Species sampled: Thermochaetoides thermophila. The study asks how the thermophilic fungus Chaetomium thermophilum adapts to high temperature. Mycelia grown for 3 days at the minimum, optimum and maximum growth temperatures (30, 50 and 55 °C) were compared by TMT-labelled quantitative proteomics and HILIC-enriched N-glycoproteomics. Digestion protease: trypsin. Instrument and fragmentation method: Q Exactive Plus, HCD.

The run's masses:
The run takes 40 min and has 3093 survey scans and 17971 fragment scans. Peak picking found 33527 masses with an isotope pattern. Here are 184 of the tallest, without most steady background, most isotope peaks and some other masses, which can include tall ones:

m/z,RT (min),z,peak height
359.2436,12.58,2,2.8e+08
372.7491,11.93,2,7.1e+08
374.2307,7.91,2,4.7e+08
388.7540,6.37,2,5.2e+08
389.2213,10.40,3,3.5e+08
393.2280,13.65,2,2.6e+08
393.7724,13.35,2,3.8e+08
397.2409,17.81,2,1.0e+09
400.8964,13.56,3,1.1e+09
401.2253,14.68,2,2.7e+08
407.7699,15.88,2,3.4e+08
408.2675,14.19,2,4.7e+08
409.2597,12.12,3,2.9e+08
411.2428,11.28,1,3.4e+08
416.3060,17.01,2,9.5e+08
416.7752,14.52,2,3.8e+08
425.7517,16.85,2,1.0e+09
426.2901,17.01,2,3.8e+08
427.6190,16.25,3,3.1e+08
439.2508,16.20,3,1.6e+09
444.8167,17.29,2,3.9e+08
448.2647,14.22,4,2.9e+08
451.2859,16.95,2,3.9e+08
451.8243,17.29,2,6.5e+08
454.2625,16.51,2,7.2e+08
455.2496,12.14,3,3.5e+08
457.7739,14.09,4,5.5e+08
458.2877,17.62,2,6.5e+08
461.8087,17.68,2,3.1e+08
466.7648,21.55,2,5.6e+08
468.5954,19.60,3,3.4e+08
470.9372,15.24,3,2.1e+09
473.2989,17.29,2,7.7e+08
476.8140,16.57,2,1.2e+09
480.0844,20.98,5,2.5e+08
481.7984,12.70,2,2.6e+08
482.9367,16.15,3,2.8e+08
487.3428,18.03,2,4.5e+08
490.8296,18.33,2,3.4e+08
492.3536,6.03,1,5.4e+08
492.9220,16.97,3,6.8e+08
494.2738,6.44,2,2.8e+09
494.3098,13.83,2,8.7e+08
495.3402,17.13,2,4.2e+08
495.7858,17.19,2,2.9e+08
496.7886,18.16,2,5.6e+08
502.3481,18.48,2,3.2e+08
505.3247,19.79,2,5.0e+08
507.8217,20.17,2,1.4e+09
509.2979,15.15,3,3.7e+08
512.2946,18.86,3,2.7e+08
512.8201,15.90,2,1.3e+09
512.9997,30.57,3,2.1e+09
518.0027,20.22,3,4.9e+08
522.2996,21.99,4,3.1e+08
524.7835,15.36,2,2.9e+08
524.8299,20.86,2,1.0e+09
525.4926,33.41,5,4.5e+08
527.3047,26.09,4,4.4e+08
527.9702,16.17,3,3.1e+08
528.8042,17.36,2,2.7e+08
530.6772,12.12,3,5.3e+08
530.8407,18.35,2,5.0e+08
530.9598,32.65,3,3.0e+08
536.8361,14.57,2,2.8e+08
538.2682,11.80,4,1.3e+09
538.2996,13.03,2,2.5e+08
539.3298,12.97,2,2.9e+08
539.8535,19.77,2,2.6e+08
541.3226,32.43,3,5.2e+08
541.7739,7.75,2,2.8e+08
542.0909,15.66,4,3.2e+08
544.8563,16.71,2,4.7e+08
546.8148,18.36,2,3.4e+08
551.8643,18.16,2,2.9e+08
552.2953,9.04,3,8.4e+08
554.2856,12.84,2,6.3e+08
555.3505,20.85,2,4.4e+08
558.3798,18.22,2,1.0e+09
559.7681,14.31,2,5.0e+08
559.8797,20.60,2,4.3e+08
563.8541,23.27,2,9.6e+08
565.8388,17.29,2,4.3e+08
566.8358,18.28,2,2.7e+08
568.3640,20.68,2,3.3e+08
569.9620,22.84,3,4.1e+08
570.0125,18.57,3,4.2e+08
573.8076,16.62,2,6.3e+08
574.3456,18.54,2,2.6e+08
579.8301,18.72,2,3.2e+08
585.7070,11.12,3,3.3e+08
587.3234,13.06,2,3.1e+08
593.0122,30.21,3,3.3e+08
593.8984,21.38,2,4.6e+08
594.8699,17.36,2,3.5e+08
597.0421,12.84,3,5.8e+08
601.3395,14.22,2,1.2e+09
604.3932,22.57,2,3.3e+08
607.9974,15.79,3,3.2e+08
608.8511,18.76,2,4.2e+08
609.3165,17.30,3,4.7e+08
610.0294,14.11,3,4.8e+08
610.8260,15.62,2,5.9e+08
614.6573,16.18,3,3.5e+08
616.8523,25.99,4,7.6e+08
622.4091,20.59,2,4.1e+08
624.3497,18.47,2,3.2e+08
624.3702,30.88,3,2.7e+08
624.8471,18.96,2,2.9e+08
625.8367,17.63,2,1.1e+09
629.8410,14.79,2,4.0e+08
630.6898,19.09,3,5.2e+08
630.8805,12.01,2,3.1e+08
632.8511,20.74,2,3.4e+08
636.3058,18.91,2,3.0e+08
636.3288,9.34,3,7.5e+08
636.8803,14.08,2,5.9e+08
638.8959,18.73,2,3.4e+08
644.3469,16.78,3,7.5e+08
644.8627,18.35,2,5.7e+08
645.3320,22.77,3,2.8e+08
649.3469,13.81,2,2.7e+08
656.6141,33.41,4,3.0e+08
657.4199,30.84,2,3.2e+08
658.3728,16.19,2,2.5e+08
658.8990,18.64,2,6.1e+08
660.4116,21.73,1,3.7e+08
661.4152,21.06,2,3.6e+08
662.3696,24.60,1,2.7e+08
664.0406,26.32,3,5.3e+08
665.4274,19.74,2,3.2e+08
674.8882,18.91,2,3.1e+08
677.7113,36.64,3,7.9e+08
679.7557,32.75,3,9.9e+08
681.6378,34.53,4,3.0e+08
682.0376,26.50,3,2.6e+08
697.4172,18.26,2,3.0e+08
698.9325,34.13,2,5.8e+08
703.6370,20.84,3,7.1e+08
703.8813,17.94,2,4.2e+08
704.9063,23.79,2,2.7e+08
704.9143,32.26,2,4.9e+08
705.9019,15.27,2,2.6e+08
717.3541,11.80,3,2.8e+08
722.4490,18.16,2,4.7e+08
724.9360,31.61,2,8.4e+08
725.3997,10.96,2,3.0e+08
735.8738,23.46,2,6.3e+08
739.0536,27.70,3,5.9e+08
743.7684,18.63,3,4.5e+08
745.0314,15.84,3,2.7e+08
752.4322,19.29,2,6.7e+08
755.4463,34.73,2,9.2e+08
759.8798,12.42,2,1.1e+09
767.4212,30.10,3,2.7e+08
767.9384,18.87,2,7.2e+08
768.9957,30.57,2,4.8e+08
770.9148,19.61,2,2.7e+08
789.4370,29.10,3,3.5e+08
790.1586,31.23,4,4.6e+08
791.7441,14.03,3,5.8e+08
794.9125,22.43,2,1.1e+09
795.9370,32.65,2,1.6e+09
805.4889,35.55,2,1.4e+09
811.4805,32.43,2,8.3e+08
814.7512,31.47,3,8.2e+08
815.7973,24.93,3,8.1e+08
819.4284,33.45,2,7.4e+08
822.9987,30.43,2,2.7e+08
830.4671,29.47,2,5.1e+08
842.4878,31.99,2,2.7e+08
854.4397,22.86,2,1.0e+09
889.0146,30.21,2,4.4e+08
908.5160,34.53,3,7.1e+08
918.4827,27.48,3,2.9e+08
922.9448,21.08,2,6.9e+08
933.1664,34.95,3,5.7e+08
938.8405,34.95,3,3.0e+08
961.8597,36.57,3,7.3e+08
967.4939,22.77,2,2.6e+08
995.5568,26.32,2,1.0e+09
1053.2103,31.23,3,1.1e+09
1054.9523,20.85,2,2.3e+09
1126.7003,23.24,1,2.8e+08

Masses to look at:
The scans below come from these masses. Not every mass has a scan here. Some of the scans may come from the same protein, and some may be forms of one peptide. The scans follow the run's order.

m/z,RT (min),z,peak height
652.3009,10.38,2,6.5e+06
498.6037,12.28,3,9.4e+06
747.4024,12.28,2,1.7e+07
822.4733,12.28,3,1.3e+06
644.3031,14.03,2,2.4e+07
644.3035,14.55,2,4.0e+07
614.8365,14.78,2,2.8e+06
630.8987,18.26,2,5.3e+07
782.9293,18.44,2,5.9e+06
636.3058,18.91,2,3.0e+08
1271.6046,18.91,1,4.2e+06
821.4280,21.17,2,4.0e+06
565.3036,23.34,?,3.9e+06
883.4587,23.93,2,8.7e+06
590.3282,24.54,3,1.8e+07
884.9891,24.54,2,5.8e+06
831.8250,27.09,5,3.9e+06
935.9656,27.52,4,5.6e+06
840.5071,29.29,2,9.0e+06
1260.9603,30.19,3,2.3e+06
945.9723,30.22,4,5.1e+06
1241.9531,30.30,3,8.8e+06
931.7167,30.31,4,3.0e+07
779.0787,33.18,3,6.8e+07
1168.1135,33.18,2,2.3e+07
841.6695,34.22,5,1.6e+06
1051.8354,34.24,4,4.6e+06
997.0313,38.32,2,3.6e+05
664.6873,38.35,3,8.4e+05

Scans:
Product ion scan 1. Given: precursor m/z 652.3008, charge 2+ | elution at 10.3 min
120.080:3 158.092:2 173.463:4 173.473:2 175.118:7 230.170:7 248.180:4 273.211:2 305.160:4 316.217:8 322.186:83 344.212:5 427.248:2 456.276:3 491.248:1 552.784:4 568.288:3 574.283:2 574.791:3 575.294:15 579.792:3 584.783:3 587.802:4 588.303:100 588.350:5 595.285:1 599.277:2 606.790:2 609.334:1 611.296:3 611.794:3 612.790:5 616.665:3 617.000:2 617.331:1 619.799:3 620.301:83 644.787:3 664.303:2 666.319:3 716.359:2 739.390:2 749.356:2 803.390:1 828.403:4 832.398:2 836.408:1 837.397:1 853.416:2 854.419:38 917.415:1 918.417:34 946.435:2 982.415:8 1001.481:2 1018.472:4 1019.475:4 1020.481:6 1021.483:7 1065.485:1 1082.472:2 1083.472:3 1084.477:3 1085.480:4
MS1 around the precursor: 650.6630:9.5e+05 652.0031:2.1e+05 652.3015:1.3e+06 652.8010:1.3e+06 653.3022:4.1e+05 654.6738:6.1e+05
Peptide: (tmt)-NM(ox)M(ox)AASDFR
Confidence: 99%
Lower-ranked matches: n/a
Source protein: Tubulin beta chain (CTHT_0041050, G0SA54, Chaetomium thermophilum)
Ion assignments: 120.080: Imm-F | 158.092: y_1-NH3+ | 175.118: y_1+ | 230.170: whole tag | 305.160: y_2-NH3+ | 316.217: a_1+ | 322.186: y_2+ | 344.212: b_1+ | 427.248: b_2-CH4SO+ | 491.248: b_2+ | 574.283: b_3-CH4SO+ | 595.285: y_5+ | 620.301: parent-CH4SO++ | 666.319: y_6+ | 716.359: b_5-CH4SO+ | 749.356: y_7-CH4SO+ | 803.390: b_6-CH4SO+ | 918.417: b_7-CH4SO+ | 982.415: b_7+ | 1065.485: b_8-CH4SO+

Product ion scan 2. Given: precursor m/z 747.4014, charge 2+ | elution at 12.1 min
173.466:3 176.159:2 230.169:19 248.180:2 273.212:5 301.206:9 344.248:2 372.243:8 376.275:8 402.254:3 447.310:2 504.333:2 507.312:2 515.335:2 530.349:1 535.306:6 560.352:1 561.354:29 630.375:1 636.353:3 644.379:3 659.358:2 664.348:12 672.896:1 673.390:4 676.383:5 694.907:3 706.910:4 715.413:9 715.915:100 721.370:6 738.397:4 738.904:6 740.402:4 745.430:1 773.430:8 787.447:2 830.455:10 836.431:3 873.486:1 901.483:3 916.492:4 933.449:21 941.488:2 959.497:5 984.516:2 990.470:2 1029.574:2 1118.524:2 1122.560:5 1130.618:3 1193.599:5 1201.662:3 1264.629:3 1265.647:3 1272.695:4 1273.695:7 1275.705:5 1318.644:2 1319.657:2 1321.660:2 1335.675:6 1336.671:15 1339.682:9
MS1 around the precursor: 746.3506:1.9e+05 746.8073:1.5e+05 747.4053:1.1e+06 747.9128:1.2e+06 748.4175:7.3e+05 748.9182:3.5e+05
Peptide: (tmt)-AAYEGPN(deam)GQK(tmt)
Confidence: 99%
Lower-ranked matches: n/a
Source protein: Multiprotein-bridging factor 1 (CTHT_0051400, G0SDD5, Chaetomium thermophilum)
Ion assignments: 230.169: whole tag | 273.212: a_1+ | 301.206: b_1+ | 344.248: a_2+ | 372.243: b_2+ | 376.275: y_1+ | 504.333: y_2+ | 507.312: a_3+ | 535.306: b_3+ | 561.354: y_3+ | 636.353: a_4+ | 659.358: y_4-NH3+ | 664.348: b_4+ | 676.383: y_4+ | 721.370: b_5+ | 738.397: parent-H2O++ | 738.904: parent-H2O++ isotope | 773.430: y_5+ | 830.455: y_6+ | 933.449: b_7+ | 941.488: y_7-H2O+ | 959.497: y_7+ | 990.470: b_8+ | 1118.524: b_9+ | 1122.560: y_8+ | 1193.599: y_9+

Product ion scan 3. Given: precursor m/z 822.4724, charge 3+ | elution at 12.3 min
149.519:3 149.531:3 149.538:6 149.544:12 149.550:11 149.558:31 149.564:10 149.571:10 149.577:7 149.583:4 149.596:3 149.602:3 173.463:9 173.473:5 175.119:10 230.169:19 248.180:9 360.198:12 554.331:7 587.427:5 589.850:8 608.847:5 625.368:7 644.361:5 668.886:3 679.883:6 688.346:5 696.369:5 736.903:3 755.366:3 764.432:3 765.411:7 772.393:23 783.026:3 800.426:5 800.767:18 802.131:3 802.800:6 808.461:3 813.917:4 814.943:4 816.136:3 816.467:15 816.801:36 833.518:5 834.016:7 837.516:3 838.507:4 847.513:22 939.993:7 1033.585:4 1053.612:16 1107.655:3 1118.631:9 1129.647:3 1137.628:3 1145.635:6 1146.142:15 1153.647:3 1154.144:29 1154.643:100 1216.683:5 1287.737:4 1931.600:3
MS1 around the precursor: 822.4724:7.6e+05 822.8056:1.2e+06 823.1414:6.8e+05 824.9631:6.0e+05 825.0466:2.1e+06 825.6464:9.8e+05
Peptide: (tmt)-K(tmt)YSVGNAASK(tmt)PSVEGQR
Confidence: 99%
Lower-ranked matches: n/a
Source protein: Multiprotein-bridging factor 1 (CTHT_0051400, G0SDD5, Chaetomium thermophilum)
Ion assignments: 175.119: y_1+ | 230.169: whole tag | 360.198: y_3+ | 554.331: b_6++ | 587.427: b_1+ | 589.850: b_7++ | 608.847: y_9++ | 625.368: b_8++ | 644.361: y_10++ | 668.886: b_9++ | 679.883: y_11++ | 736.903: y_12++ | 755.366: y_7-NH3+ | 765.411: y_13++ | 772.393: y_7+ | 814.943: y_14++ | 816.467: parent-H2O+++ | 816.801: parent-NH3+++ | 837.516: b_3+ | 838.507: b_10-H2O++ | 847.513: b_10++ | 939.993: y_16++ | 1053.612: b_14++ | 1107.655: b_6+ | 1129.647: y_8+ | 1137.628: b_16-NH3++ | 1146.142: b_16++ | 1216.683: y_9+

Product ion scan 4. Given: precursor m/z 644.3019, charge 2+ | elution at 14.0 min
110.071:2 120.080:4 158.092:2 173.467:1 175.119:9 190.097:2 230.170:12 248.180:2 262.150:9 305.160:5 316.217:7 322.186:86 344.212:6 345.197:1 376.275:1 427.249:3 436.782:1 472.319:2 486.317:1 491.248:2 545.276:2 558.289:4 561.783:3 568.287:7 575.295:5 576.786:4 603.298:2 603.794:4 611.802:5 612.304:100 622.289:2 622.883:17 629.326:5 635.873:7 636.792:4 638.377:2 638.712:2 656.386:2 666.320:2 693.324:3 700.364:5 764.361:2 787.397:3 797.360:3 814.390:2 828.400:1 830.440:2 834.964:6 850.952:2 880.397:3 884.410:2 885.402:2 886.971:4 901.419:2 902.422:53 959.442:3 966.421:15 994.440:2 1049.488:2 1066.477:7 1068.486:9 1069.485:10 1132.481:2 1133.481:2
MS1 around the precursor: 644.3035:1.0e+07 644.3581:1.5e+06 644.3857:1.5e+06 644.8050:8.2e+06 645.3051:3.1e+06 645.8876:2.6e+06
Compared with scan 1, this peptide measures about 16.00 Da lighter. The peaks in common include that scan's b_1+, b_2+, y_1+, y_2+ and y_6+. Moved by the same mass: that scan's b_7+ to 966.421.
Peptide: (tmt)-NM(ox)MAASDFR
Confidence: 99%
Lower-ranked matches: n/a
Source protein: Tubulin beta chain (CTHT_0041050, G0SA54, Chaetomium thermophilum)
Ion assignments: 120.080: Imm-F | 158.092: y_1-NH3+ | 175.119: y_1+ | 230.170: whole tag | 305.160: y_2-NH3+ | 316.217: a_1+ | 322.186: y_2+ | 344.212: b_1+ | 427.249: b_2-CH4SO+ | 491.248: b_2+ | 558.289: b_3-CH4SO+ | 612.304: parent-CH4SO++ | 622.289: b_3+ | 629.326: b_4-CH4SO+ | 666.320: y_6+ | 693.324: b_4+ | 700.364: b_5-CH4SO+ | 764.361: b_5+ | 787.397: b_6-CH4SO+ | 797.360: y_7+ | 880.397: y_8-CH4SO+ | 902.422: b_7-CH4SO+ | 966.421: b_7+ | 1049.488: b_8-CH4SO+

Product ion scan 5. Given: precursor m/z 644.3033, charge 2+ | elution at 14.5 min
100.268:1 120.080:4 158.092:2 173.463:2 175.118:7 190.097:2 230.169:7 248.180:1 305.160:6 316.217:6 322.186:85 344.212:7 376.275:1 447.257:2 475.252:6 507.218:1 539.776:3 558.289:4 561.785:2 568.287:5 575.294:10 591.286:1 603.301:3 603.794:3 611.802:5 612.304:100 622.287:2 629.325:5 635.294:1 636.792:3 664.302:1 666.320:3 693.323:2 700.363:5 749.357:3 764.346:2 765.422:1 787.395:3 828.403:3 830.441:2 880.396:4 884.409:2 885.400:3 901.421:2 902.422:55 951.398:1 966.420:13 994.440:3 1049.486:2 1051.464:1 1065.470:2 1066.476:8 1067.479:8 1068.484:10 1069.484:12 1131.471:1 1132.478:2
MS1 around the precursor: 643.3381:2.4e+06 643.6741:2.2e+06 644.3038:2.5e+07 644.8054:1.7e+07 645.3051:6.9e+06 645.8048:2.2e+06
The same precursor as scan 4. A modification may sit on another residue here, which would move the fragments between the two sites. Recurring here: that scan's b_1+, b_3+, b_4+, b_7+, y_1+, y_2+ and y_6+.
Peptide: (tmt)-NMM(ox)AASDFR
Confidence: 98%
Lower-ranked matches: n/a
Source protein: Tubulin beta chain (CTHT_0041050, G0SA54, Chaetomium thermophilum)
Ion assignments: 120.080: Imm-F | 158.092: y_1-NH3+ | 175.118: y_1+ | 230.169: whole tag | 305.160: y_2-NH3+ | 316.217: a_1+ | 322.186: y_2+ | 344.212: b_1+ | 447.257: a_2+ | 475.252: b_2+ | 507.218: y_4-NH3+ | 558.289: b_3-CH4SO+ | 612.304: parent-CH4SO++ | 622.287: b_3+ | 629.325: b_4-CH4SO+ | 635.294: parent-H2O++ | 666.320: y_6+ | 693.323: b_4+ | 700.363: b_5-CH4SO+ | 749.357: y_7-CH4SO+ | 787.395: b_6-CH4SO+ | 880.396: y_8-CH4SO+ | 902.422: b_7-CH4SO+ | 966.420: b_7+ | 1049.486: b_8-CH4SO+

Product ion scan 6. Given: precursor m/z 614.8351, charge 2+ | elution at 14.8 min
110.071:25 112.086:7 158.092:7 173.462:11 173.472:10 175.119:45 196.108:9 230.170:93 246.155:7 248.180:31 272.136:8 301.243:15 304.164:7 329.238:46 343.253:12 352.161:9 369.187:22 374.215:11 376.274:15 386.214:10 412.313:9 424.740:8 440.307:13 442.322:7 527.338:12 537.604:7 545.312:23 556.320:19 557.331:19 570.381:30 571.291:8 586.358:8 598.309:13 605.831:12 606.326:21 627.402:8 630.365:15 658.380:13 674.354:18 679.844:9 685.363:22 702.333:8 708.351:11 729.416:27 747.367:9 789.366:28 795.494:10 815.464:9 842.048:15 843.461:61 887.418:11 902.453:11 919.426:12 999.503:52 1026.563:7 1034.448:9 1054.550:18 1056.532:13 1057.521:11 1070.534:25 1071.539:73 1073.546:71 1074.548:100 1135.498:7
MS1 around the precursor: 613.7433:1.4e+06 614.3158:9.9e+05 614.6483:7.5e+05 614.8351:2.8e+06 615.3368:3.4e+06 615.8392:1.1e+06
Peptide: (tmt)-PISMANPNR
Confidence: 99%
Lower-ranked matches: n/a
Source protein: Zinc finger domain-containing protein (CTHT_0058170, G0SCR6, Chaetomium thermophilum)
Ion assignments: 112.086: Imm-R-NH3 | 158.092: y_1-NH3+ | 175.119: y_1+ | 230.170: whole tag | 272.136: y_2-NH3+ | 369.187: y_3-NH3+ | 386.214: y_3+ | 412.313: a_2+ | 440.307: b_2+ | 527.338: b_3+ | 571.291: y_5+ | 605.831: parent-H2O++ | 606.326: parent-NH3++ | 658.380: b_4+ | 702.333: y_6+ | 729.416: b_5+ | 789.366: y_7+ | 815.464: a_6+ | 843.461: b_6+ | 902.453: y_8+ | 1026.563: a_8+ | 1054.550: b_8+

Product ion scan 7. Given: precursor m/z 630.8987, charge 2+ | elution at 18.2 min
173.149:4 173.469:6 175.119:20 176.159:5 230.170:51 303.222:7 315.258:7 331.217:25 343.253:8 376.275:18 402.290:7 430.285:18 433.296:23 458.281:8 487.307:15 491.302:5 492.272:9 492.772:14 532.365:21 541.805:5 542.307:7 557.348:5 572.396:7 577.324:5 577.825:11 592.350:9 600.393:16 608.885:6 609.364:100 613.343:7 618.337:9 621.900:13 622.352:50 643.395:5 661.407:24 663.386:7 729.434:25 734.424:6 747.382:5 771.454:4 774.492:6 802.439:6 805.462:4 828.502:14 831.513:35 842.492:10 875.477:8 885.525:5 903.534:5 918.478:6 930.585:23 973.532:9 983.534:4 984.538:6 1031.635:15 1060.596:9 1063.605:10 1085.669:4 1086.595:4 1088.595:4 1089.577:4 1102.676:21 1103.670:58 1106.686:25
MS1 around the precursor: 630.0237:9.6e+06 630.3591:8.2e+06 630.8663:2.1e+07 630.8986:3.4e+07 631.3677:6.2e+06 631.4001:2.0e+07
Peptide: (tmt)-TVGIEVGK(tmt)
Confidence: 99%
Lower-ranked matches: n/a
Source protein: Multiprotein-bridging factor 1 (CTHT_0051400, G0SDD5, Chaetomium thermophilum)
Ion assignments: 230.170: whole tag | 303.222: a_1+ | 331.217: b_1+ | 376.275: y_1+ | 402.290: a_2+ | 430.285: b_2+ | 433.296: y_2+ | 487.307: b_3+ | 532.365: y_3+ | 572.396: a_4+ | 600.393: b_4+ | 621.900: parent-H2O++ | 643.395: y_4-H2O+ | 661.407: y_4+ | 729.434: b_5+ | 774.492: y_5+ | 828.502: b_6+ | 831.513: y_6+ | 885.525: b_7+ | 930.585: y_7+

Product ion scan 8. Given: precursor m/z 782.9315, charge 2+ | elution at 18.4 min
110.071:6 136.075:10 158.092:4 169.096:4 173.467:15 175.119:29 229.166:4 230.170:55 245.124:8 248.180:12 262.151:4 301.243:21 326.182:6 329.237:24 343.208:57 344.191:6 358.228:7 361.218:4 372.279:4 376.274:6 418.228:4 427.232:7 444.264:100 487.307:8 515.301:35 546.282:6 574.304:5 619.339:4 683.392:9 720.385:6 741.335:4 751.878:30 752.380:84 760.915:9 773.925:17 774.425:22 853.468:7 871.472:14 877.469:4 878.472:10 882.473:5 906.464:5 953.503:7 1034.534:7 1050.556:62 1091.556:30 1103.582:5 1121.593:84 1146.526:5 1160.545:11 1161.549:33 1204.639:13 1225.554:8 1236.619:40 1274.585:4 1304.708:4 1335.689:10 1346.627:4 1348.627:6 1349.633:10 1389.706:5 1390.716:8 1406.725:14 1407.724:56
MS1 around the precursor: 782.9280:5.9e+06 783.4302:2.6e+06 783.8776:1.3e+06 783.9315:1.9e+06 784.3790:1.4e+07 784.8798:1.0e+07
Peptide: (tmt)-VDAPATSYGIVSR
Confidence: 99%
Lower-ranked matches: n/a
Source protein: Uncharacterized protein (CTHT_0073930, G0SHZ5, Chaetomium thermophilum)
Ion assignments: 136.075: Imm-Y | 158.092: y_1-NH3+ | 169.096: internal-AP | 175.119: y_1+ | 230.170: whole tag | 245.124: y_2-NH3+ | 262.151: y_2+ | 301.243: a_1+ | 329.237: b_1+ | 343.208: y_3-H2O+ | 344.191: y_3-NH3+ | 361.218: y_3+ | 444.264: b_2+ | 487.307: a_3+ | 515.301: b_3+ | 683.392: b_5+ | 773.925: parent-H2O++ | 774.425: parent-H2O++ isotope | 853.468: b_7-H2O+ | 871.472: b_7+ | 882.473: y_8+ | 953.503: y_9+ | 1034.534: b_8+ | 1050.556: y_10+ | 1091.556: b_9+ | 1103.582: y_11-H2O+ | 1121.593: y_11+ | 1204.639: b_10+ | 1236.619: y_12+

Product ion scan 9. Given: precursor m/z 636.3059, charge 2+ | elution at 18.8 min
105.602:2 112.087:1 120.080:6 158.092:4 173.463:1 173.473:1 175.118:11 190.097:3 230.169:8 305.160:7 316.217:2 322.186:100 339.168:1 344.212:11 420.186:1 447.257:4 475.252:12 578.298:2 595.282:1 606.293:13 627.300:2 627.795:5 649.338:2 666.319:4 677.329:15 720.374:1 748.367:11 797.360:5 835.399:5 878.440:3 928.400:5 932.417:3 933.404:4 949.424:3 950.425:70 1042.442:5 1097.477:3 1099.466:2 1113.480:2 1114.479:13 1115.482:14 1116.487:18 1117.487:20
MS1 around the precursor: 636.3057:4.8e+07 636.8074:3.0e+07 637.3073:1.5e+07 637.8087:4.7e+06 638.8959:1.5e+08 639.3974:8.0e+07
Against scan 4, this peptide measures about 15.99 Da lighter. The peaks in common include scan 4's b_1+, y_1+, y_2+, y_6+ and y_7+. Shifted by that mass: scan 4's b_2+ to 475.252, b_3+ to 606.293, b_4+ to 677.329, b_5+ to 748.367, b_7+ to 950.425.
Peptide: (tmt)-NMMAASDFR
Confidence: 99%
Lower-ranked matches: n/a
Source protein: Tubulin beta chain (CTHT_0041050, G0SA54, Chaetomium thermophilum)
Ion assignments: 112.087: Imm-R-NH3 | 120.080: Imm-F | 158.092: y_1-NH3+ | 175.118: y_1+ | 230.169: whole tag | 305.160: y_2-NH3+ | 316.217: a_1+ | 322.186: y_2+ | 344.212: b_1+ | 420.186: y_3-NH3+ | 447.257: a_2+ | 475.252: b_2+ | 578.298: a_3+ | 595.282: y_5+ | 606.293: b_3+ | 627.300: parent-H2O++ | 627.795: parent-NH3++ | 649.338: a_4+ | 666.319: y_6+ | 677.329: b_4+ | 720.374: a_5+ | 748.367: b_5+ | 797.360: y_7+ | 835.399: b_6+ | 928.400: y_8+ | 932.417: b_7-H2O+ | 933.404: b_7-NH3+ | 950.425: b_7+

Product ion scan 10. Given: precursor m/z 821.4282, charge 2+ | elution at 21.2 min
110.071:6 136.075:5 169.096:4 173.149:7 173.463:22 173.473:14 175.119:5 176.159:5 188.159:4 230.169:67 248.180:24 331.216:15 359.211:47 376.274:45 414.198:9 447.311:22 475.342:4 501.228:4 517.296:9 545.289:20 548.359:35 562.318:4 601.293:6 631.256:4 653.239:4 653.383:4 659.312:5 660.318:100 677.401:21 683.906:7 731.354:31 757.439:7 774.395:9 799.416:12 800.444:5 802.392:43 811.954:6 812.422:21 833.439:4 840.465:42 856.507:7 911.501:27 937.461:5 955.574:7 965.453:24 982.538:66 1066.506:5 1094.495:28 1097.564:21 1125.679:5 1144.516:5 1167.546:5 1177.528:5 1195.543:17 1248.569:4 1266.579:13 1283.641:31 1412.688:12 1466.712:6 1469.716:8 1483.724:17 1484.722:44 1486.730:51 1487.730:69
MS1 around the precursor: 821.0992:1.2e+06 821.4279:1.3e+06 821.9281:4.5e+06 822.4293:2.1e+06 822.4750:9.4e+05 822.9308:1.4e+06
Peptide: (tmt)-EWDAAYETAK(tmt)
Confidence: 99%
Lower-ranked matches: n/a
Source protein: Exoribonuclease phosphorolytic domain-containing protein (CTHT_0056790, G0SCD1, Chaetomium thermophilum)
Ion assignments: 136.075: Imm-Y | 230.169: whole tag | 331.216: a_1+ | 359.211: b_1+ | 376.274: y_1+ | 447.311: y_2+ | 517.296: a_2+ | 545.289: b_2+ | 548.359: y_3+ | 660.318: b_3+ | 677.401: y_4+ | 731.354: b_4+ | 774.395: a_5+ | 802.392: b_5+ | 812.422: parent-H2O++ | 840.465: y_5+ | 911.501: y_6+ | 937.461: a_6+ | 965.453: b_6+ | 982.538: y_7+ | 1066.506: a_7+ | 1094.495: b_7+ | 1097.564: y_8+ | 1167.546: a_8+ | 1177.528: b_8-H2O+ | 1195.543: b_8+ | 1248.569: b_9-H2O+ | 1266.579: b_9+ | 1283.641: y_9+

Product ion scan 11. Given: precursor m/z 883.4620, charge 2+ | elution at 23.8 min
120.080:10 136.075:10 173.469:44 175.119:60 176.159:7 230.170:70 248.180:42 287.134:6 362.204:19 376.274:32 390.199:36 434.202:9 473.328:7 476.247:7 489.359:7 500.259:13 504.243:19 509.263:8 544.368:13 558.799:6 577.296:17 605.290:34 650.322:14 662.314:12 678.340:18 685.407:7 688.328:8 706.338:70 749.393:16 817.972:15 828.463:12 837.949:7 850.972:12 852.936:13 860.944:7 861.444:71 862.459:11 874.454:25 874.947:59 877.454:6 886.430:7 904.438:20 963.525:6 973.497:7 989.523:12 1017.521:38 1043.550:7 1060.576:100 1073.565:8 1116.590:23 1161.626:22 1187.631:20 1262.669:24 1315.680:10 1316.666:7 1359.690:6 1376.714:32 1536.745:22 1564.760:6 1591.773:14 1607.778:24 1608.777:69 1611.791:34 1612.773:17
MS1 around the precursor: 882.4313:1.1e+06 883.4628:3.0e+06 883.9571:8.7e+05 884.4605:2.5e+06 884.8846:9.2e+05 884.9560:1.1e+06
Peptide: (tmt)-C(cam)NTTPTIVAQFER
Confidence: 90%
Lower-ranked matches: n/a
Source protein: Multiprotein-bridging factor 1 (CTHT_0051400, G0SDD5, Chaetomium thermophilum)
Ion assignments: 120.080: Imm-F | 175.119: y_1+ | 230.170: whole tag | 287.134: y_2-NH3+ | 362.204: a_1+ | 390.199: b_1+ | 434.202: y_3-NH3+ | 476.247: a_2+ | 504.243: b_2+ | 577.296: a_3+ | 605.290: b_3+ | 650.322: y_5+ | 678.340: a_4+ | 688.328: b_4-H2O+ | 706.338: b_4+ | 749.393: y_6+ | 874.454: parent-H2O++ | 874.947: parent-NH3++ | 886.430: b_6-H2O+ | 904.438: b_6+ | 963.525: y_8+ | 989.523: a_7+ | 1017.521: b_7+ | 1043.550: y_9-NH3+ | 1060.576: y_9+ | 1116.590: b_8+ | 1161.626: y_10+ | 1187.631: b_9+ | 1262.669: y_11+ | 1315.680: b_10+ | 1359.690: y_12-NH3+ | 1376.714: y_12+

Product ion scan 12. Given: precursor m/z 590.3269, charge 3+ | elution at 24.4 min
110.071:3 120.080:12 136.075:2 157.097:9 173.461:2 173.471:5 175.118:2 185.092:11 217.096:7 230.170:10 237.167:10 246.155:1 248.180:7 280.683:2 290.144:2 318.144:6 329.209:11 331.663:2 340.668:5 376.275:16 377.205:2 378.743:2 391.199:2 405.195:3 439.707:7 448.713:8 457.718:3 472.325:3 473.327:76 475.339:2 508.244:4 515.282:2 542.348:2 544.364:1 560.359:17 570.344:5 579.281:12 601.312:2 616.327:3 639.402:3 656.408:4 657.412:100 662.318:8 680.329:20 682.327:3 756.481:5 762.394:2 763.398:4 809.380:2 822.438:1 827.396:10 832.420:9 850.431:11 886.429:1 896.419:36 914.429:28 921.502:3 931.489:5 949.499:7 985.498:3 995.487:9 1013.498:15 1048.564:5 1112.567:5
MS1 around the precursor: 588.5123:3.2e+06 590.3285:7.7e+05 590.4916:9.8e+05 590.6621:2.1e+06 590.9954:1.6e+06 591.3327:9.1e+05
Peptide: (tmt)-M(ox)MATFSVVPSPK(tmt)
Confidence: 85%
Lower-ranked matches: (tmt)-MM(ox)ATFSVVPSPK(tmt), probability 10%
The peaks do not settle the modification site.
Source protein: Tubulin beta chain (CTHT_0041050, G0SA54, Chaetomium thermophilum)
Ion assignments under the best match: 120.080: Imm-F | 157.097: internal-PS-CO | 185.092: internal-PS | 230.170: whole tag | 237.167: y_2++ | 280.683: y_3++ | 329.209: y_4++ | 376.275: y_1+ | 377.205: b_1+ | 378.743: y_5++ | 473.327: y_2+ | 508.244: b_2+ | 515.282: b_3-CH4SO+ | 542.348: y_3-H2O+ | 560.359: y_3+ | 579.281: b_3+ | 616.327: b_4-CH4SO+ | 639.402: y_4-H2O+ | 657.412: y_4+ | 662.318: b_4-H2O+ | 680.329: b_4+ | 756.481: y_5+ | 763.398: b_5-CH4SO+ | 809.380: b_5-H2O+ | 827.396: b_5+ | 850.431: b_6-CH4SO+ | 886.429: a_6+ | 896.419: b_6-H2O+ | 914.429: b_6+ | 949.499: b_7-CH4SO+ | 985.498: a_7+ | 995.487: b_7-H2O+ | 1013.498: b_7+ | 1048.564: b_8-CH4SO+ | 1112.567: b_8+

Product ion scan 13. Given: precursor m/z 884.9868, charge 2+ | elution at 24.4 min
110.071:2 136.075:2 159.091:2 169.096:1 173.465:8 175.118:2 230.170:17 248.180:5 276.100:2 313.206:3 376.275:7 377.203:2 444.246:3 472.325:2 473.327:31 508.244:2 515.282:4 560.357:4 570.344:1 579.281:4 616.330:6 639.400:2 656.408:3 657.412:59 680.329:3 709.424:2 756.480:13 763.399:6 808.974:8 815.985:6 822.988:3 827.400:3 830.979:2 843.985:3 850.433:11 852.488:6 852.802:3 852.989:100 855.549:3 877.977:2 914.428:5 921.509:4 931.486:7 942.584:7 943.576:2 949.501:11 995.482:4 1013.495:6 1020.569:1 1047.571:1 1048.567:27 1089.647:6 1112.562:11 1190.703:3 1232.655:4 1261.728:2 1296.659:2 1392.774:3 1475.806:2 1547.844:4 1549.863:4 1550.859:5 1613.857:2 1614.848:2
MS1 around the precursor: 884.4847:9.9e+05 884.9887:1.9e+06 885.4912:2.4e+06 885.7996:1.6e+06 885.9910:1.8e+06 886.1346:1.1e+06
Same neutral mass as scan 12, in a different charge state and at about the same time. Shared peaks include that scan's b_6+, b_7+, b_8+, y_1+, y_2+, y_3+, y_4+ and y_5+.
Peptide: (tmt)-M(ox)MATFSVVPSPK(tmt)
Confidence: 99%
Lower-ranked matches: n/a
Source protein: Tubulin beta chain (CTHT_0041050, G0SA54, Chaetomium thermophilum)
Ion assignments: 230.170: whole tag | 376.275: y_1+ | 377.203: b_1+ | 444.246: b_2-CH4SO+ | 473.327: y_2+ | 508.244: b_2+ | 515.282: b_3-CH4SO+ | 560.357: y_3+ | 579.281: b_3+ | 616.330: b_4-CH4SO+ | 639.400: y_4-H2O+ | 657.412: y_4+ | 680.329: b_4+ | 756.480: y_5+ | 763.399: b_5-CH4SO+ | 827.400: b_5+ | 850.433: b_6-CH4SO+ | 852.989: parent-CH4SO++ | 855.549: y_6+ | 914.428: b_6+ | 942.584: y_7+ | 949.501: b_7-CH4SO+ | 995.482: b_7-H2O+ | 1013.495: b_7+ | 1048.567: b_8-CH4SO+ | 1089.647: y_8+ | 1112.562: b_8+ | 1190.703: y_9+ | 1232.655: b_10-CH4SO+ | 1261.728: y_10+ | 1296.659: b_10+ | 1392.774: y_11+

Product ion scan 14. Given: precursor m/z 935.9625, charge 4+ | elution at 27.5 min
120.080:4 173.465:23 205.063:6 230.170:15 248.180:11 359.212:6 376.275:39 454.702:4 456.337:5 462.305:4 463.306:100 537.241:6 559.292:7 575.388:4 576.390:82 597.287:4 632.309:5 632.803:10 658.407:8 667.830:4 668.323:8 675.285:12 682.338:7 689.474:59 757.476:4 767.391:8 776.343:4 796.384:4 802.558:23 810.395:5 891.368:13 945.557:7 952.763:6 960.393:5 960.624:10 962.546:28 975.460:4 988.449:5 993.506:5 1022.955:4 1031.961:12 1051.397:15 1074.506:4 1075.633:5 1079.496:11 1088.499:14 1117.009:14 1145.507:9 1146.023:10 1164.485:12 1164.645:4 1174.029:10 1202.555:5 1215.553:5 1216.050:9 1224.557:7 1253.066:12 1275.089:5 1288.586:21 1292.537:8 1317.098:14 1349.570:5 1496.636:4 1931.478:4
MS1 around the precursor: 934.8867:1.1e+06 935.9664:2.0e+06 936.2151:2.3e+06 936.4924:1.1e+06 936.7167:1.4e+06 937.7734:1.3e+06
Peptide: (tmt)-EAEGC(cam)DC(cam)LQGFQITHSLGGGTGAGM(ox)GTLLISK(tmt) picked at isotope +1
Confidence: 99%
Lower-ranked matches: n/a
Source protein: Tubulin beta chain (CTHT_0041050, G0SA54, Chaetomium thermophilum)
Ion assignments: 120.080: Imm-F | 205.063: internal-GM(ox) | 230.170: whole tag | 359.212: b_1+ | 376.275: y_1+ | 463.306: y_2+ | 559.292: b_3+ | 576.390: y_3+ | 689.474: y_4+ | 776.343: b_5+ | 802.558: y_5+ | 891.368: b_6+ | 960.624: y_7+ | 988.449: b_15++ | 1022.955: b_16-H2O++ | 1031.961: b_16++ | 1051.397: b_7+ | 1079.496: b_17-H2O++ | 1088.499: b_17++ | 1117.009: b_18++ | 1164.485: b_8+ | 1174.029: b_20++ | 1215.553: b_21-H2O++ | 1216.050: b_21-NH3++ | 1224.557: b_21++ | 1253.066: b_22++ | 1288.586: b_23++ | 1292.537: b_9+ | 1317.098: b_24++ | 1349.570: b_10+ | 1496.636: b_11+

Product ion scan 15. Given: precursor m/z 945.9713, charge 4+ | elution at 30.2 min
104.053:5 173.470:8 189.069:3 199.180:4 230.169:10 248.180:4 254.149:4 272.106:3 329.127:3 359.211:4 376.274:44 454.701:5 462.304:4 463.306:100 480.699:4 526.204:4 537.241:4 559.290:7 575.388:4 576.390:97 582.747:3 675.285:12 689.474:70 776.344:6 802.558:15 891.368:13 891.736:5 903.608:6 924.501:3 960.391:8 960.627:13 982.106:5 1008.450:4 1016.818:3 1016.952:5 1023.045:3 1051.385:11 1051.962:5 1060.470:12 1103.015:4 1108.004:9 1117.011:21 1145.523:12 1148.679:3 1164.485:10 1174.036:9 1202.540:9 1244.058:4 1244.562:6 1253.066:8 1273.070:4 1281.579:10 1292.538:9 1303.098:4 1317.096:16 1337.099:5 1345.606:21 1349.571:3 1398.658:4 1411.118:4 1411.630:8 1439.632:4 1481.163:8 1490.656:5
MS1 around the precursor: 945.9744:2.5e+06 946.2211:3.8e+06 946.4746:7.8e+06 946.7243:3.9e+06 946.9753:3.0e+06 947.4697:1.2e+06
Peptide: (tmt)-EAEGC(cam)DC(cam)LQGFQITH(cam)SLGGGTGAGMGTLLISK(tmt)
Confidence: 70%
Lower-ranked matches: other, probability 30%
Source protein: Tubulin beta chain (CTHT_0041050, G0SA54, Chaetomium thermophilum), if the peptide is right
Ion assignments: 104.053: Imm-M | 189.069: internal-GM | 230.169: whole tag | 359.211: b_1+ | 376.274: y_1+ | 463.306: y_2+ | 559.290: b_3+ | 576.390: y_3+ | 689.474: y_4+ | 776.344: b_5+ | 802.558: y_5+ | 891.368: b_6+ | 903.608: y_6+ | 960.627: y_7+ | 1016.952: b_15++ | 1051.962: b_16-NH3++ | 1060.470: b_16++ | 1108.004: b_17-H2O++ | 1117.011: b_17++ | 1145.523: b_18++ | 1148.679: y_9+ | 1164.485: b_8+ | 1174.036: b_19++ | 1202.540: b_20++ | 1244.058: b_21-H2O++ | 1244.562: b_21-NH3++ | 1253.066: b_21++ | 1273.070: b_22-NH3++ | 1281.579: b_22++ | 1292.538: b_9+ | 1317.096: b_23++ | 1337.099: b_24-NH3++ | 1345.606: b_24++ | 1349.571: b_10+ | 1411.118: b_25++ | 1411.630: b_25++ isotope | 1439.632: b_26++ | 1481.163: b_27-H2O++

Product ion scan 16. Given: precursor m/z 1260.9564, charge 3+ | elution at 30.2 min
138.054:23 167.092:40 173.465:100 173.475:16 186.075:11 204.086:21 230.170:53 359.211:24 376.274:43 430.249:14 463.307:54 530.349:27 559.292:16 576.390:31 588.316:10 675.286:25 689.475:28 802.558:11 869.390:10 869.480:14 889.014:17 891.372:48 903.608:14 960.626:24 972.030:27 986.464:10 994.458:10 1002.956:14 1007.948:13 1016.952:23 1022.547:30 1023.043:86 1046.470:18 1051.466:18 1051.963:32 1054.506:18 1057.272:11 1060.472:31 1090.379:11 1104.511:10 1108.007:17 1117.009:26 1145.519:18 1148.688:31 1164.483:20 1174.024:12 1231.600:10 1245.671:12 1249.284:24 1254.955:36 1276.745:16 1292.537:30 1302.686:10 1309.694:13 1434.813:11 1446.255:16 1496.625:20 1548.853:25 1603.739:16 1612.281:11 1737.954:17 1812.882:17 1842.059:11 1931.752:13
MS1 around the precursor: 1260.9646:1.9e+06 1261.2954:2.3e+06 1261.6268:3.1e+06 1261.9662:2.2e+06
Peptide: (tmt)-EAEGC(cam)DC(cam)LQGFQITH(cam)SLGGGTGAGMGTLLISK(tmt)
Confidence: 90%
Lower-ranked matches: n/a
Source protein: Tubulin beta chain (CTHT_0041050, G0SA54, Chaetomium thermophilum)
Ion assignments: 230.170: whole tag | 359.211: b_1+ | 376.274: y_1+ | 430.249: b_2+ | 463.307: y_2+ | 559.292: b_3+ | 576.390: y_3+ | 689.475: y_4+ | 802.558: y_5+ | 891.372: b_6+ | 903.608: y_6+ | 960.626: y_7+ | 972.030: y_18++ | 1007.948: b_15-H2O++ | 1016.952: b_15++ | 1022.547: y_19++ | 1051.466: b_16-H2O++ | 1051.963: b_16-NH3++ | 1060.472: b_16++ | 1108.007: b_17-H2O++ | 1117.009: b_17++ | 1145.519: b_18++ | 1148.688: y_9+ | 1164.483: b_8+ | 1174.024: b_19++ | 1254.955: parent-H2O+++ | 1276.745: y_11+ | 1292.537: b_9+ | 1434.813: y_13+ | 1496.625: b_11+ | 1548.853: y_15+

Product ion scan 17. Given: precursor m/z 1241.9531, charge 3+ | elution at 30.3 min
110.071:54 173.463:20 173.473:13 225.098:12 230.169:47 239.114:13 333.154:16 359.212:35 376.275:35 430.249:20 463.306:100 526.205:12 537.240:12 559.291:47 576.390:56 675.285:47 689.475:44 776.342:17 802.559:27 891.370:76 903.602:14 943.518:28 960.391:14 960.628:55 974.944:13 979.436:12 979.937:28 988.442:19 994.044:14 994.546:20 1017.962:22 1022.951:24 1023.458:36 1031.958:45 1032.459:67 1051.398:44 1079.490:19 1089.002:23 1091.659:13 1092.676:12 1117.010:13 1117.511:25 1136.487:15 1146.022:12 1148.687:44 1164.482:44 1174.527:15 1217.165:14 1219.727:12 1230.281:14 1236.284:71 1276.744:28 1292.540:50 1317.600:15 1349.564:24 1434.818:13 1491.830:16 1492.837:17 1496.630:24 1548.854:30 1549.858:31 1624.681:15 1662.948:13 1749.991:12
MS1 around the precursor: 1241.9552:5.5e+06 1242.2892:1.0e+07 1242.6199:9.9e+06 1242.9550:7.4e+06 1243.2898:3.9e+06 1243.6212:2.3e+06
Against scan 16, this peptide measures about 57.01 Da lighter. The peaks in common include that scan's y_4+, y_5+, y_6+, y_7+, y_9+, y_11+, y_13+ and y_15+. Moved by the same mass, divided by the ion's charge: scan 16's b_15++ to 988.442, b_16++ to 1031.958, b_18++ to 1117.010, y_18++ to 943.518, y_19++ to 994.044.
Peptide: (tmt)-EAEGC(cam)DC(cam)LQGFQITHSLGGGTGAGMGTLLISK(tmt)
Confidence: 99%
Lower-ranked matches: n/a
Source protein: Tubulin beta chain (CTHT_0041050, G0SA54, Chaetomium thermophilum)
Ion assignments: 110.071: Imm-H | 225.098: internal-HS | 230.169: whole tag | 239.114: internal-TH | 333.154: internal-QGF | 359.212: b_1+ | 376.275: y_1+ | 430.249: b_2+ | 463.306: y_2+ | 559.291: b_3+ | 576.390: y_3+ | 689.475: y_4+ | 776.342: b_5+ | 802.559: y_5+ | 891.370: b_6+ | 903.602: y_6+ | 943.518: y_18++ | 960.628: y_7+ | 979.436: b_15-H2O++ | 979.937: b_15-NH3++ | 988.442: b_15++ | 994.044: y_19++ | 994.546: y_19++ isotope | 1022.951: b_16-H2O++ | 1023.458: b_16-H2O++ isotope | 1031.958: b_16++ | 1032.459: b_16++ isotope | 1051.398: b_7+ | 1079.490: b_17-H2O++ | 1091.659: y_8+ | 1117.010: b_18++ | 1117.511: b_18++ isotope | 1136.487: a_8+ | 1148.687: y_9+ | 1164.482: b_8+ | 1219.727: y_10+ | 1236.284: parent-NH3+++ | 1276.744: y_11+ | 1292.540: b_9+ | 1349.564: b_10+ | 1434.818: y_13+ | 1491.830: y_14+ | 1492.837: y_14+ isotope | 1496.630: b_11+ | 1548.854: y_15+ | 1549.858: y_15+ isotope | 1624.681: b_12+

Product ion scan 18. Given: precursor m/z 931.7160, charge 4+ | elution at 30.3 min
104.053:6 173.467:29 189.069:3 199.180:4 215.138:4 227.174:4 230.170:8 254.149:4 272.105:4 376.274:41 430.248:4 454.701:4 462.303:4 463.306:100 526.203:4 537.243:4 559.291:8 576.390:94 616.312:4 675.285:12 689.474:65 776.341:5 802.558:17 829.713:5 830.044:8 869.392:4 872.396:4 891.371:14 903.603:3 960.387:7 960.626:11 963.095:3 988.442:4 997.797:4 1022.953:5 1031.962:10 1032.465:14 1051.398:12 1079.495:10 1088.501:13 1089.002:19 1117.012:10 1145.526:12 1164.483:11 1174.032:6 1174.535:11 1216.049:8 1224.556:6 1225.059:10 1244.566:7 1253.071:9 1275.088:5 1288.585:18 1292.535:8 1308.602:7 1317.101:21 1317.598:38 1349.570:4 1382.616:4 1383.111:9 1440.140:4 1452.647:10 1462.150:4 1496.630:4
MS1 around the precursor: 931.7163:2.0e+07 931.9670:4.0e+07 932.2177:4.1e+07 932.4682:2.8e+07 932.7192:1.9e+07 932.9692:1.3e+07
The same neutral mass as scan 17, in a different charge state and at about the same time. Recurring here: that scan's b_18++, y_1+, y_2+, y_3+, y_4+, y_5+, y_6+ and y_7+.
Peptide: (tmt)-EAEGC(cam)DC(cam)LQGFQITHSLGGGTGAGMGTLLISK(tmt)
Confidence: 99%
Lower-ranked matches: n/a
Source protein: Tubulin beta chain (CTHT_0041050, G0SA54, Chaetomium thermophilum)
Ion assignments: 104.053: Imm-M | 189.069: internal-GM | 199.180: internal-LL-CO | 215.138: internal-IT | 227.174: internal-LL | 230.170: whole tag | 376.274: y_1+ | 430.248: b_2+ | 463.306: y_2+ | 559.291: b_3+ | 576.390: y_3+ | 616.312: b_4+ | 689.474: y_4+ | 776.341: b_5+ | 802.558: y_5+ | 891.371: b_6+ | 903.603: y_6+ | 960.626: y_7+ | 988.442: b_15++ | 1022.953: b_16-H2O++ | 1031.962: b_16++ | 1032.465: b_16++ isotope | 1051.398: b_7+ | 1079.495: b_17-H2O++ | 1088.501: b_17++ | 1089.002: b_17++ isotope | 1117.012: b_18++ | 1145.526: b_19++ | 1164.483: b_8+ | 1174.032: b_20++ | 1174.535: b_20++ isotope | 1216.049: b_21-NH3++ | 1224.556: b_21++ | 1225.059: b_21++ isotope | 1253.071: b_22++ | 1288.585: b_23++ | 1292.535: b_9+ | 1317.101: b_24++ | 1317.598: b_24++ isotope | 1349.570: b_10+ | 1382.616: b_25++ | 1383.111: b_25++ isotope | 1452.647: b_27-H2O++ | 1496.630: b_11+

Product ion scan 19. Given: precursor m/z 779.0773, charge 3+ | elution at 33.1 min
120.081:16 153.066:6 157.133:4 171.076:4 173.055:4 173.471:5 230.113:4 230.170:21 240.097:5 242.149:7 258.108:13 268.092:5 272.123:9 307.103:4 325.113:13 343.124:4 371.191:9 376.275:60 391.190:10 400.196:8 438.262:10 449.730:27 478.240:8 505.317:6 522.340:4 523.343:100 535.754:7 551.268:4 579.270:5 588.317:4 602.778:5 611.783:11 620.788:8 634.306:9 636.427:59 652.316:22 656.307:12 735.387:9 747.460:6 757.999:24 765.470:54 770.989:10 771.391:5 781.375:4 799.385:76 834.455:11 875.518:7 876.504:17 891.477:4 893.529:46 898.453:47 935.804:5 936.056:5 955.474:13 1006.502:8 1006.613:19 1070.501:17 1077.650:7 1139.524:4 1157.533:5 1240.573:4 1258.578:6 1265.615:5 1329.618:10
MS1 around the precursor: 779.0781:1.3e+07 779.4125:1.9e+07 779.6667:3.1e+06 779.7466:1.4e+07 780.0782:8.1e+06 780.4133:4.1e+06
Peptide: (tmt)-M(ox)SSTFVGN(deam)STAIQELFK(tmt)
Confidence: 99%
Lower-ranked matches: n/a
Source protein: Tubulin beta chain (CTHT_0041050, G0SA54, Chaetomium thermophilum)
Ion assignments: 120.081: Imm-F | 173.055: internal-GN(deam) | 230.113: internal-QE-CO | 230.170: whole tag | 240.097: internal-QE-H2O | 242.149: internal-IQ | 258.108: internal-QE | 272.123: internal-VGN(deam) | 371.191: internal-IQE | 376.275: y_1+ | 438.262: y_5-H2O++ | 523.343: y_2+ | 551.268: b_3+ | 588.317: b_4-CH4SO+ | 634.306: b_4-H2O+ | 636.427: y_3+ | 652.316: b_4+ | 735.387: b_5-CH4SO+ | 747.460: y_4-H2O+ | 765.470: y_4+ | 771.391: a_5+ | 781.375: b_5-H2O+ | 799.385: b_5+ | 834.455: b_6-CH4SO+ | 875.518: y_5-H2O+ | 876.504: y_5-NH3+ | 891.477: b_7-CH4SO+ | 893.529: y_5+ | 898.453: b_6+ | 955.474: b_7+ | 1006.502: b_8-CH4SO+ | 1006.613: y_6+ | 1070.501: b_8+ | 1077.650: y_7+ | 1139.524: b_9-H2O+ | 1157.533: b_9+ | 1240.573: b_10-H2O+ | 1258.578: b_10+ | 1265.615: b_11-CH4SO+ | 1329.618: b_11+

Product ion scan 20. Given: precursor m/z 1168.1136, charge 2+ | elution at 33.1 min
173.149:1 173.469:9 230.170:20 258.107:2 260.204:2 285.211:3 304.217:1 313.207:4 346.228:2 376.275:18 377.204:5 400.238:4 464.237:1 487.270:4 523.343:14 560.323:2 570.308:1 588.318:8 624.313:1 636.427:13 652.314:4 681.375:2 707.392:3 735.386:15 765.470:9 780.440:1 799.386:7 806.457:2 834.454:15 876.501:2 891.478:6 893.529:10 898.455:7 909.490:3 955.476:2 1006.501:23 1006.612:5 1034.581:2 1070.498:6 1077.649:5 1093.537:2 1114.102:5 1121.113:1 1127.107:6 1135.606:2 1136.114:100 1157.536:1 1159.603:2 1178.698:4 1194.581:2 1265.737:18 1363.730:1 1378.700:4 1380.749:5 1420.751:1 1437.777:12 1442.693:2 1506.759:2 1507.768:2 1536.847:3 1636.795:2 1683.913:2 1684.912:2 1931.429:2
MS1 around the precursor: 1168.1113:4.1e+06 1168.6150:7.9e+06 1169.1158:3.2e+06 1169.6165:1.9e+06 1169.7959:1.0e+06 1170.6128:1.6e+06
The same neutral mass as scan 19, at another charge and at about the same time. The peaks in common include that scan's b_9+, y_1+, y_2+, y_3+, y_4+, y_5+, y_6+ and y_7+.
Peptide: (tmt)-M(ox)SSTFVGN(deam)STAIQELFK(tmt)
Confidence: 99%
Lower-ranked matches: n/a
Source protein: Tubulin beta chain (CTHT_0041050, G0SA54, Chaetomium thermophilum)
Ion assignments: 230.170: whole tag | 376.275: y_1+ | 377.204: b_1+ | 400.238: b_2-CH4SO+ | 464.237: b_2+ | 487.270: b_3-CH4SO+ | 523.343: y_2+ | 588.318: b_4-CH4SO+ | 636.427: y_3+ | 652.314: b_4+ | 735.386: b_5-CH4SO+ | 765.470: y_4+ | 799.386: b_5+ | 834.454: b_6-CH4SO+ | 876.501: y_5-NH3+ | 891.478: b_7-CH4SO+ | 893.529: y_5+ | 898.455: b_6+ | 955.476: b_7+ | 1006.501: b_8-CH4SO+ | 1006.612: y_6+ | 1070.498: b_8+ | 1077.649: y_7+ | 1093.537: b_9-CH4SO+ | 1136.114: parent-CH4SO++ | 1157.536: b_9+ | 1159.603: parent-NH3++ | 1178.698: y_8+ | 1194.581: b_10-CH4SO+ | 1265.737: y_9+ | 1363.730: y_10-NH3+ | 1378.700: b_12-CH4SO+ | 1380.749: y_10+ | 1420.751: y_11-NH3+ | 1437.777: y_11+ | 1442.693: b_12+ | 1506.759: b_13-CH4SO+ | 1507.768: b_13-CH4SO+ isotope | 1536.847: y_12+ | 1683.913: y_13+ | 1684.912: y_13+ isotope

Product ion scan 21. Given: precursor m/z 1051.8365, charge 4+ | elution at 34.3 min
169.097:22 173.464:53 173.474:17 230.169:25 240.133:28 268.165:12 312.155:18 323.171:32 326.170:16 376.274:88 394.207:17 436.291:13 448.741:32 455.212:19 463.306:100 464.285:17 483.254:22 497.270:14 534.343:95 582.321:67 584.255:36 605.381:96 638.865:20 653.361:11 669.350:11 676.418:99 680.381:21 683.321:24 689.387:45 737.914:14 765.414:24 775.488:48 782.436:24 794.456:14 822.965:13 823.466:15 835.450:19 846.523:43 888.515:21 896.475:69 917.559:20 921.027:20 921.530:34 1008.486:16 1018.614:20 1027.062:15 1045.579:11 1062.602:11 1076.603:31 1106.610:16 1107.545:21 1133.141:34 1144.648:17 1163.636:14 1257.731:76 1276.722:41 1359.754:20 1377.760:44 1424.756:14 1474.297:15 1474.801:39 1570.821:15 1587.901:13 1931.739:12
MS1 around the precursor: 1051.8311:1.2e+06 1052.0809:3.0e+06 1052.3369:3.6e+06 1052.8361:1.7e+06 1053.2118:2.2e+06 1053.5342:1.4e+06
Peptide: (tmt)-SHSQINPLGITPLGPVPDVLPLDEEVPAATAAVAAASK(tmt)
Confidence: 99%
Lower-ranked matches: n/a
Source protein: GST C-terminal domain-containing protein (CTHT_0030670, G0S446, Chaetomium thermophilum)
Ion assignments: 169.097: internal-PA | 230.169: whole tag | 240.133: internal-PAA | 268.165: internal-PLG | 312.155: internal-VPD | 326.170: b_4-H2O++ | 376.274: y_1+ | 448.741: b_6++ | 455.212: internal-PLDE | 463.306: y_2+ | 464.285: internal-PLGPV | 483.254: internal-PAATAA | 497.270: b_7++ | 534.343: y_3+ | 582.321: b_9++ | 584.255: internal-PLDEE | 605.381: y_4+ | 638.865: b_10++ | 669.350: b_4+ | 676.418: y_5+ | 680.381: b_11-H2O++ | 683.321: internal-PLDEEV | 689.387: b_11++ | 737.914: b_12++ | 765.414: b_5-NH3+ | 775.488: y_6+ | 782.436: b_5+ | 794.456: b_13++ | 822.965: b_14++ | 823.466: b_14++ isotope | 846.523: y_7+ | 896.475: b_6+ | 917.559: y_8+ | 921.027: b_16++ | 921.530: b_16++ isotope | 1018.614: y_9+ | 1027.062: b_18++ | 1076.603: b_19++ | 1106.610: b_8+ | 1133.141: b_20++ | 1163.636: b_9+ | 1257.731: y_12+ | 1276.722: b_10+ | 1359.754: b_11-H2O+ | 1377.760: b_11+ | 1424.756: b_25++ | 1474.297: b_26++ | 1474.801: b_12+ | 1587.901: b_13+

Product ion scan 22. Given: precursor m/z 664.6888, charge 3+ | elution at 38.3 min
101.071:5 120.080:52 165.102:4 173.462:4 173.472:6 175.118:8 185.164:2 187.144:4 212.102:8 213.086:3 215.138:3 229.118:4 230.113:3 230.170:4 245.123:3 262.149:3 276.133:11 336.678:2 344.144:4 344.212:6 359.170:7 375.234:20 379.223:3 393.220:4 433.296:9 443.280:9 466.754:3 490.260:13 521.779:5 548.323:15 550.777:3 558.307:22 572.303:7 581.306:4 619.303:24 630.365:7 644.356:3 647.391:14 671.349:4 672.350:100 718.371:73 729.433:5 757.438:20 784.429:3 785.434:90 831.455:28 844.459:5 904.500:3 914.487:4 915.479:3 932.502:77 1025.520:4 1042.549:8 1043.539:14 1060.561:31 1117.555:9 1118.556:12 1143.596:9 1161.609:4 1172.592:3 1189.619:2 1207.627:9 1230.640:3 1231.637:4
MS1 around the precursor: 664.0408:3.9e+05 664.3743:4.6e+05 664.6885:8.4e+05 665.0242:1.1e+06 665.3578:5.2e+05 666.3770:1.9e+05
Peptide: (tmt)-NVDNIFQTIVEDLSR
Confidence: 99%
Lower-ranked matches: n/a
Source protein: SEC7 domain-containing protein (CTHT_0032010, G0S4X5, Chaetomium thermophilum)
Ion assignments: 101.071: Imm-Q | 120.080: Imm-F | 175.118: y_1+ | 187.144: internal-TI-CO | 212.102: internal-QT-H2O | 215.138: internal-TI | 229.118: internal-VE | 230.113: internal-QT | 230.170: whole tag | 245.123: y_2-NH3+ | 262.149: y_2+ | 276.133: internal-FQ | 344.144: internal-VED | 344.212: b_1+ | 375.234: y_3+ | 443.280: b_2+ | 466.754: y_8++ | 490.260: y_4+ | 521.779: y_9-H2O++ | 558.307: b_3+ | 619.303: y_5+ | 644.356: a_4+ | 672.350: b_4+ | 718.371: y_6+ | 757.438: a_5+ | 785.434: b_5+ | 831.455: y_7+ | 904.500: a_6+ | 914.487: b_6-H2O+ | 915.479: b_6-NH3+ | 932.502: b_6+ | 1042.549: b_7-H2O+ | 1043.539: b_7-NH3+ | 1060.561: b_7+ | 1143.596: b_8-H2O+ | 1161.609: b_8+ | 1189.619: y_10-H2O+ | 1207.627: y_10+

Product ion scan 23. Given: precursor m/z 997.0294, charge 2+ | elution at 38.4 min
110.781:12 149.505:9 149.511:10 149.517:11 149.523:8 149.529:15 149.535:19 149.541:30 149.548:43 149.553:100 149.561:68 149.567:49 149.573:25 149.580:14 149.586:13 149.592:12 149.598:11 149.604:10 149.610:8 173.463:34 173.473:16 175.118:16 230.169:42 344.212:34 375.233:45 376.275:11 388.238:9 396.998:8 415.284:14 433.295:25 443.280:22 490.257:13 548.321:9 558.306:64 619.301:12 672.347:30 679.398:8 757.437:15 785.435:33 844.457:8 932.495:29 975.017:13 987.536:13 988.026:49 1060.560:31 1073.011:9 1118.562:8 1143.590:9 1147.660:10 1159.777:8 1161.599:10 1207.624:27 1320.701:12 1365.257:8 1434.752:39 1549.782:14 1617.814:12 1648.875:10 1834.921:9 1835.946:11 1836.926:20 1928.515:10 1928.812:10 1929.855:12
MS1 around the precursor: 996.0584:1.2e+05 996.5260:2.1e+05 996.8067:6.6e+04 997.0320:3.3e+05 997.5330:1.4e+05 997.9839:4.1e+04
Peptide: (tmt)-NVDNIFQTIVEDLSR picked at isotope +1
Confidence: 99%
Lower-ranked matches: n/a
Source protein: SEC7 domain-containing protein (CTHT_0032010, G0S4X5, Chaetomium thermophilum)
Ion assignments: 175.118: y_1+ | 230.169: whole tag | 344.212: b_1+ | 375.233: y_3+ | 415.284: a_2+ | 443.280: b_2+ | 490.257: y_4+ | 558.306: b_3+ | 619.301: y_5+ | 672.347: b_4+ | 757.437: a_5+ | 785.435: b_5+ | 932.495: b_6+ | 987.536: parent-H2O++ | 988.026: parent-NH3++ | 1060.560: b_7+ | 1143.590: b_8-H2O+ | 1161.599: b_8+ | 1207.624: y_10+ | 1320.701: y_11+ | 1434.752: y_12+ | 1549.782: y_13+ | 1617.814: b_12+

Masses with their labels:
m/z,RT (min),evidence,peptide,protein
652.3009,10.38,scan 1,(tmt)-NM(ox)M(ox)AASDFR,Tubulin beta chain (G0SA54)
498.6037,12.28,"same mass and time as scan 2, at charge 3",(tmt)-AAYEGPN(deam)GQK(tmt),Multiprotein-bridging factor 1 (G0SDD5)
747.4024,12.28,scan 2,(tmt)-AAYEGPN(deam)GQK(tmt),Multiprotein-bridging factor 1 (G0SDD5)
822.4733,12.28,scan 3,(tmt)-K(tmt)YSVGNAASK(tmt)PSVEGQR,Multiprotein-bridging factor 1 (G0SDD5)
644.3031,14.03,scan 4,(tmt)-NM(ox)MAASDFR,Tubulin beta chain (G0SA54)
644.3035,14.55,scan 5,(tmt)-NMM(ox)AASDFR,Tubulin beta chain (G0SA54)
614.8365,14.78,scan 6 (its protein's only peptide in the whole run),(tmt)-PISMANPNR,Zinc finger domain-containing protein (G0SCR6) (rests on one peptide)
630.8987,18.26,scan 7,(tmt)-TVGIEVGK(tmt),Multiprotein-bridging factor 1 (G0SDD5)
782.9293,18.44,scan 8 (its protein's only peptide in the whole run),(tmt)-VDAPATSYGIVSR,Uncharacterized protein (G0SHZ5) (rests on one peptide)
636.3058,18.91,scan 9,(tmt)-NMMAASDFR,Tubulin beta chain (G0SA54)
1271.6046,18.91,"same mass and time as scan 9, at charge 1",(tmt)-NMMAASDFR,Tubulin beta chain (G0SA54)
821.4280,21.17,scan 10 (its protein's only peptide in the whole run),(tmt)-EWDAAYETAK(tmt),Exoribonuclease phosphorolytic domain-containing protein (G0SCD1) (rests on one peptide)
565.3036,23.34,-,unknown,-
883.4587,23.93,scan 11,(tmt)-C(cam)NTTPTIVAQFER,Multiprotein-bridging factor 1 (G0SDD5)
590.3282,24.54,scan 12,(tmt)-M(ox)MATFSVVPSPK(tmt) (site uncertain),Tubulin beta chain (G0SA54)
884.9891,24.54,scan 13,(tmt)-M(ox)MATFSVVPSPK(tmt),Tubulin beta chain (G0SA54)
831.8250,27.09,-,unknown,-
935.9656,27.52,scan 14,(tmt)-EAEGC(cam)DC(cam)LQGFQITHSLGGGTGAGM(ox)GTLLISK(tmt) picked at isotope +1,Tubulin beta chain (G0SA54)
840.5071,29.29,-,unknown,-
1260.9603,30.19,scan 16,(tmt)-EAEGC(cam)DC(cam)LQGFQITH(cam)SLGGGTGAGMGTLLISK(tmt),Tubulin beta chain (G0SA54)
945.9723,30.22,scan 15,(tmt)-EAEGC(cam)DC(cam)LQGFQITH(cam)SLGGGTGAGMGTLLISK(tmt) (uncertain),"Tubulin beta chain (G0SA54), if the peptide is right"
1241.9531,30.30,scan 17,(tmt)-EAEGC(cam)DC(cam)LQGFQITHSLGGGTGAGMGTLLISK(tmt),Tubulin beta chain (G0SA54)
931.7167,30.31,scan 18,(tmt)-EAEGC(cam)DC(cam)LQGFQITHSLGGGTGAGMGTLLISK(tmt),Tubulin beta chain (G0SA54)
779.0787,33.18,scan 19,(tmt)-M(ox)SSTFVGN(deam)STAIQELFK(tmt),Tubulin beta chain (G0SA54)
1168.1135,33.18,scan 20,(tmt)-M(ox)SSTFVGN(deam)STAIQELFK(tmt),Tubulin beta chain (G0SA54)
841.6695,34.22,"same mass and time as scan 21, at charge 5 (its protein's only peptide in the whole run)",(tmt)-SHSQINPLGITPLGPVPDVLPLDEEVPAATAAVAAASK(tmt),GST C-terminal domain-containing protein (G0S446) (rests on one peptide)
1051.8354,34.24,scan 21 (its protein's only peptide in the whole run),(tmt)-SHSQINPLGITPLGPVPDVLPLDEEVPAATAAVAAASK(tmt),GST C-terminal domain-containing protein (G0S446) (rests on one peptide)
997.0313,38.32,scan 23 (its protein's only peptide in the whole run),(tmt)-NVDNIFQTIVEDLSR picked at isotope +1,SEC7 domain-containing protein (G0S4X5) (rests on one peptide)
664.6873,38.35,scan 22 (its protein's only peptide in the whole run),(tmt)-NVDNIFQTIVEDLSR,SEC7 domain-containing protein (G0S4X5) (rests on one peptide)

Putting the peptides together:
- Scans 1, 4, 5, 9, 12, 13, 14, 16, 17, 18, 19 and 20: 4 peptides of Tubulin beta chain (CTHT_0041050, G0SA54, Chaetomium thermophilum). These scans cover residues 123-154, 163-174, 298-306 and 363-379 of its 447 residues. Scan 15 may belong here too.
- Scans 2, 3, 7 and 11: 4 peptides of Multiprotein-bridging factor 1 (CTHT_0051400, G0SDD5, Chaetomium thermophilum). These scans cover residues 48-64, 79-86, 93-102 and 113-125 of its 162 residues.